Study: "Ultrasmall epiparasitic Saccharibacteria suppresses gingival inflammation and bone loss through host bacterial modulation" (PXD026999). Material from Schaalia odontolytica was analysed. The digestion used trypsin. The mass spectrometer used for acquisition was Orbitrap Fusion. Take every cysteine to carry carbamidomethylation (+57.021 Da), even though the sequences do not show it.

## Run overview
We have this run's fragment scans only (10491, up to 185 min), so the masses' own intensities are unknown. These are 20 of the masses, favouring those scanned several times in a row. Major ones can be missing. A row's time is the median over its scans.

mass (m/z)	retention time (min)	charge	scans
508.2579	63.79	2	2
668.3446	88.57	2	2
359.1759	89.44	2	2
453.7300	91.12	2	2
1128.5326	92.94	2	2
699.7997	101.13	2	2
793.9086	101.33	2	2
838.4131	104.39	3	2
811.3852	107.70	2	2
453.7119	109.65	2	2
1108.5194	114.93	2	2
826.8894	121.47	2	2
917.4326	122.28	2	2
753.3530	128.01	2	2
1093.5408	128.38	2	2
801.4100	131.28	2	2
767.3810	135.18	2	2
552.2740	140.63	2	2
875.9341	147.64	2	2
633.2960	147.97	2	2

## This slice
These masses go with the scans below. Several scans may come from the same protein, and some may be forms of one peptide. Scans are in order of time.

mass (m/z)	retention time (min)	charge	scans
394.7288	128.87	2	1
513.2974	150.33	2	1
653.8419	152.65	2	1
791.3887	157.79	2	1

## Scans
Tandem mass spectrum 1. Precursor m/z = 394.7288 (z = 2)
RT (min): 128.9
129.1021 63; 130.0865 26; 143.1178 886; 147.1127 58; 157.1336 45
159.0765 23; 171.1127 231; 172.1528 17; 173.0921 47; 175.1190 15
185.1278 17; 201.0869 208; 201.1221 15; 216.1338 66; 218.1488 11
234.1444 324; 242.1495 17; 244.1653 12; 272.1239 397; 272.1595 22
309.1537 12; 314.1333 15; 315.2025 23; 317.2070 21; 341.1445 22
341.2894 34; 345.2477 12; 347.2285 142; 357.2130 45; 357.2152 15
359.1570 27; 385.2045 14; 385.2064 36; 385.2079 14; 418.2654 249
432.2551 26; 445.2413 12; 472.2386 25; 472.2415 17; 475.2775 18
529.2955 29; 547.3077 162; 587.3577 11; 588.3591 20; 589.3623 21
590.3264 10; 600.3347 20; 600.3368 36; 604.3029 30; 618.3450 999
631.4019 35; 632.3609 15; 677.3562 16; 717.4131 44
Peak identities: 147.1127 y1 | 234.1444 y2 | 347.2285 y3 | 418.2654 y4 | 547.3077 y5 | 618.3450 y6 | 717.4131 y7 | 171.1127 b2 | 242.1495 b3 | 129.1021 y1-18 | 130.0865 y1-17 | 216.1338 y2-18 | 201.1221 y4-17^2 | 529.2955 y5-18 | 600.3347 y6-18 | 143.1178 a2 | 157.1336 AL-28 internal | 173.0921 AE-28 internal | 185.1278 AL internal | 201.0869 AE internal | 272.1239 AEA internal | 272.1595 ALS internal | 385.2079 AEAL internal
Ranking:
1) AVAEALSK (confidence 99%)
From: Phosphoglycerate kinase (pgk, A0A0V8RR38)

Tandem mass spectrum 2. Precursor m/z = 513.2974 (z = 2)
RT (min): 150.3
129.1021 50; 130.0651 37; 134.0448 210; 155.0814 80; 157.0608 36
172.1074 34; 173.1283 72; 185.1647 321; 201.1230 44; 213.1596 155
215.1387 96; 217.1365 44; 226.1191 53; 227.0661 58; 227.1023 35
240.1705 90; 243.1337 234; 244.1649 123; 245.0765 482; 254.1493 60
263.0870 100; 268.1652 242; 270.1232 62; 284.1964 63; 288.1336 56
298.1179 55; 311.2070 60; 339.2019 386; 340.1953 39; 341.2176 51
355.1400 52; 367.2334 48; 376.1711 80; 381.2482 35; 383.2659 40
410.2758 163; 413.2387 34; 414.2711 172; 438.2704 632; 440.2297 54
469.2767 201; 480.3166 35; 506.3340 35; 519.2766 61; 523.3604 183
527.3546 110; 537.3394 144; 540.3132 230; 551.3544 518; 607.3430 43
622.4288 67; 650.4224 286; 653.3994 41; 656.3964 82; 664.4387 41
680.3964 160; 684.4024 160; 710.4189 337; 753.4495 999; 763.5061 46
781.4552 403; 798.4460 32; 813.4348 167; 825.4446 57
Peak identities: 134.0448 y1 | 263.0870 y2 | 376.1711 y3 | 813.4348 y8 | 213.1596 b2 | 367.2334 b4 | 480.3166 b5 | 551.3544 b6 | 650.4224 b7 | 763.5061 b8 | 245.0765 y2-18 | 185.1647 a2 | 523.3604 a6 | 622.4288 a7 | 268.1652 LPG internal | 284.1964 IAV internal | 339.2019 PGIA internal | 341.2176 GIAV internal | 381.2482 LPGI internal | 413.2387 AVLE internal | 438.2704 PGIAV internal
Ranking:
1) VLPGIAVLED (confidence 99%)
From: Phosphoglycerate kinase (pgk, A0A0V8RR38)

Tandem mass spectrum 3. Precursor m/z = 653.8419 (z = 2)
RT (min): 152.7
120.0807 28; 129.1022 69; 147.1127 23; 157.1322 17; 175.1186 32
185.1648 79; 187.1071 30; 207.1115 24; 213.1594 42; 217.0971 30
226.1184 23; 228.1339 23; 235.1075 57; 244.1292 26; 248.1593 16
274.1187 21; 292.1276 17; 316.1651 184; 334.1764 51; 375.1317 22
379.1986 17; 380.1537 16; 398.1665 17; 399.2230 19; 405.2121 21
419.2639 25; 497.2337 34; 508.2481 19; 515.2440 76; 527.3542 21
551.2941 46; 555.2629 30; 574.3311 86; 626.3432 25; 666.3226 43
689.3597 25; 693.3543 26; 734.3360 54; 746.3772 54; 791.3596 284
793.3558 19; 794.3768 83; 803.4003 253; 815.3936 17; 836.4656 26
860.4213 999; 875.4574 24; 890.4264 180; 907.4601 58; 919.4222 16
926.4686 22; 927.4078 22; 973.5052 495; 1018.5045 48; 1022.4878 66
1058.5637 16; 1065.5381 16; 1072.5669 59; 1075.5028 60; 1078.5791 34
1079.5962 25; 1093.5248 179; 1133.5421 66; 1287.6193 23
Peak identities: 175.1186 y1 | 574.3311 y6 | 689.3597 y7 | 746.3772 y8 | 803.4003 y9 | 860.4213 y10 | 973.5052 y11 | 1072.5669 y12 | 235.1075 b2 | 334.1764 b3 | 217.0971 b2-18 | 316.1651 b3-18 | 207.1115 a2 | 185.1648 VI-28 internal | 187.1071 SV internal | 213.1594 VI internal | 228.1339 IGG internal | 120.0807 F immonium
Ranking:
1) FSVIGGGDSAAAVR (confidence 99%)
From: Phosphoglycerate kinase (pgk, A0A0V8RR38)

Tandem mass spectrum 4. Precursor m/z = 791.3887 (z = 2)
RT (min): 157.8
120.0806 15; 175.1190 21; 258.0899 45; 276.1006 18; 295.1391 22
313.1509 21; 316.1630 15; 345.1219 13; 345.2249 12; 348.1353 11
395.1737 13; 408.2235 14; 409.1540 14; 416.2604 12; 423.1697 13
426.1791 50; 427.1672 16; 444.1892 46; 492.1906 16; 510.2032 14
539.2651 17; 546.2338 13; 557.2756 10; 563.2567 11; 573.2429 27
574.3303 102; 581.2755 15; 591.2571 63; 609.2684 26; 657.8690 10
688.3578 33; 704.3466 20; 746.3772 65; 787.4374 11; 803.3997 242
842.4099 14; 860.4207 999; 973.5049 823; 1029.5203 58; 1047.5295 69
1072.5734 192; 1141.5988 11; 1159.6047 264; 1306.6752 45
Relative to scan 3, this peptide measures about 275.09 Da heavier. Recurring here: scan 3's y1, y6, y8, y9, y10, y11 and y12. Moved by the same mass: that scan's b2 to 510.2032 (b5 here), b3 to 609.2684 (b6 here).
Peak identities: 175.1190 y1 | 345.2249 y3 | 416.2604 y4 | 574.3303 y6 | 746.3772 y8 | 803.3997 y9 | 860.4207 y10 | 973.5049 y11 | 1072.5734 y12 | 1159.6047 y13 | 1306.6752 y14 | 276.1006 b3 | 423.1697 b4 | 510.2032 b5 | 609.2684 b6 | 842.4099 y10-18 | 1141.5988 y13-18 | 258.0899 b3-18 | 492.1906 b5-18 | 591.2571 b6-18 | 704.3466 b7-18 | 395.1737 a4 | 581.2755 a6 | 120.0806 F immonium
Ranking:
1) GSMFSVIGGGDSAAAVR (confidence 99%)
From: Phosphoglycerate kinase (pgk, A0A0V8RR38)

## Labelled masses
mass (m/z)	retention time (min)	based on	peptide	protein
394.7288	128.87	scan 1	AVAEALSK	pgk
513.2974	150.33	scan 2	VLPGIAVLED	pgk
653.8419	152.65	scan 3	FSVIGGGDSAAAVR	pgk
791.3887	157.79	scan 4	GSMFSVIGGGDSAAAVR	pgk

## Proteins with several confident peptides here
- Scans 1, 2, 3 and 4: 4 peptides of Phosphoglycerate kinase (pgk, A0A0V8RR38). These scans cover residues 336-360 and 387-396 of its 396 residues.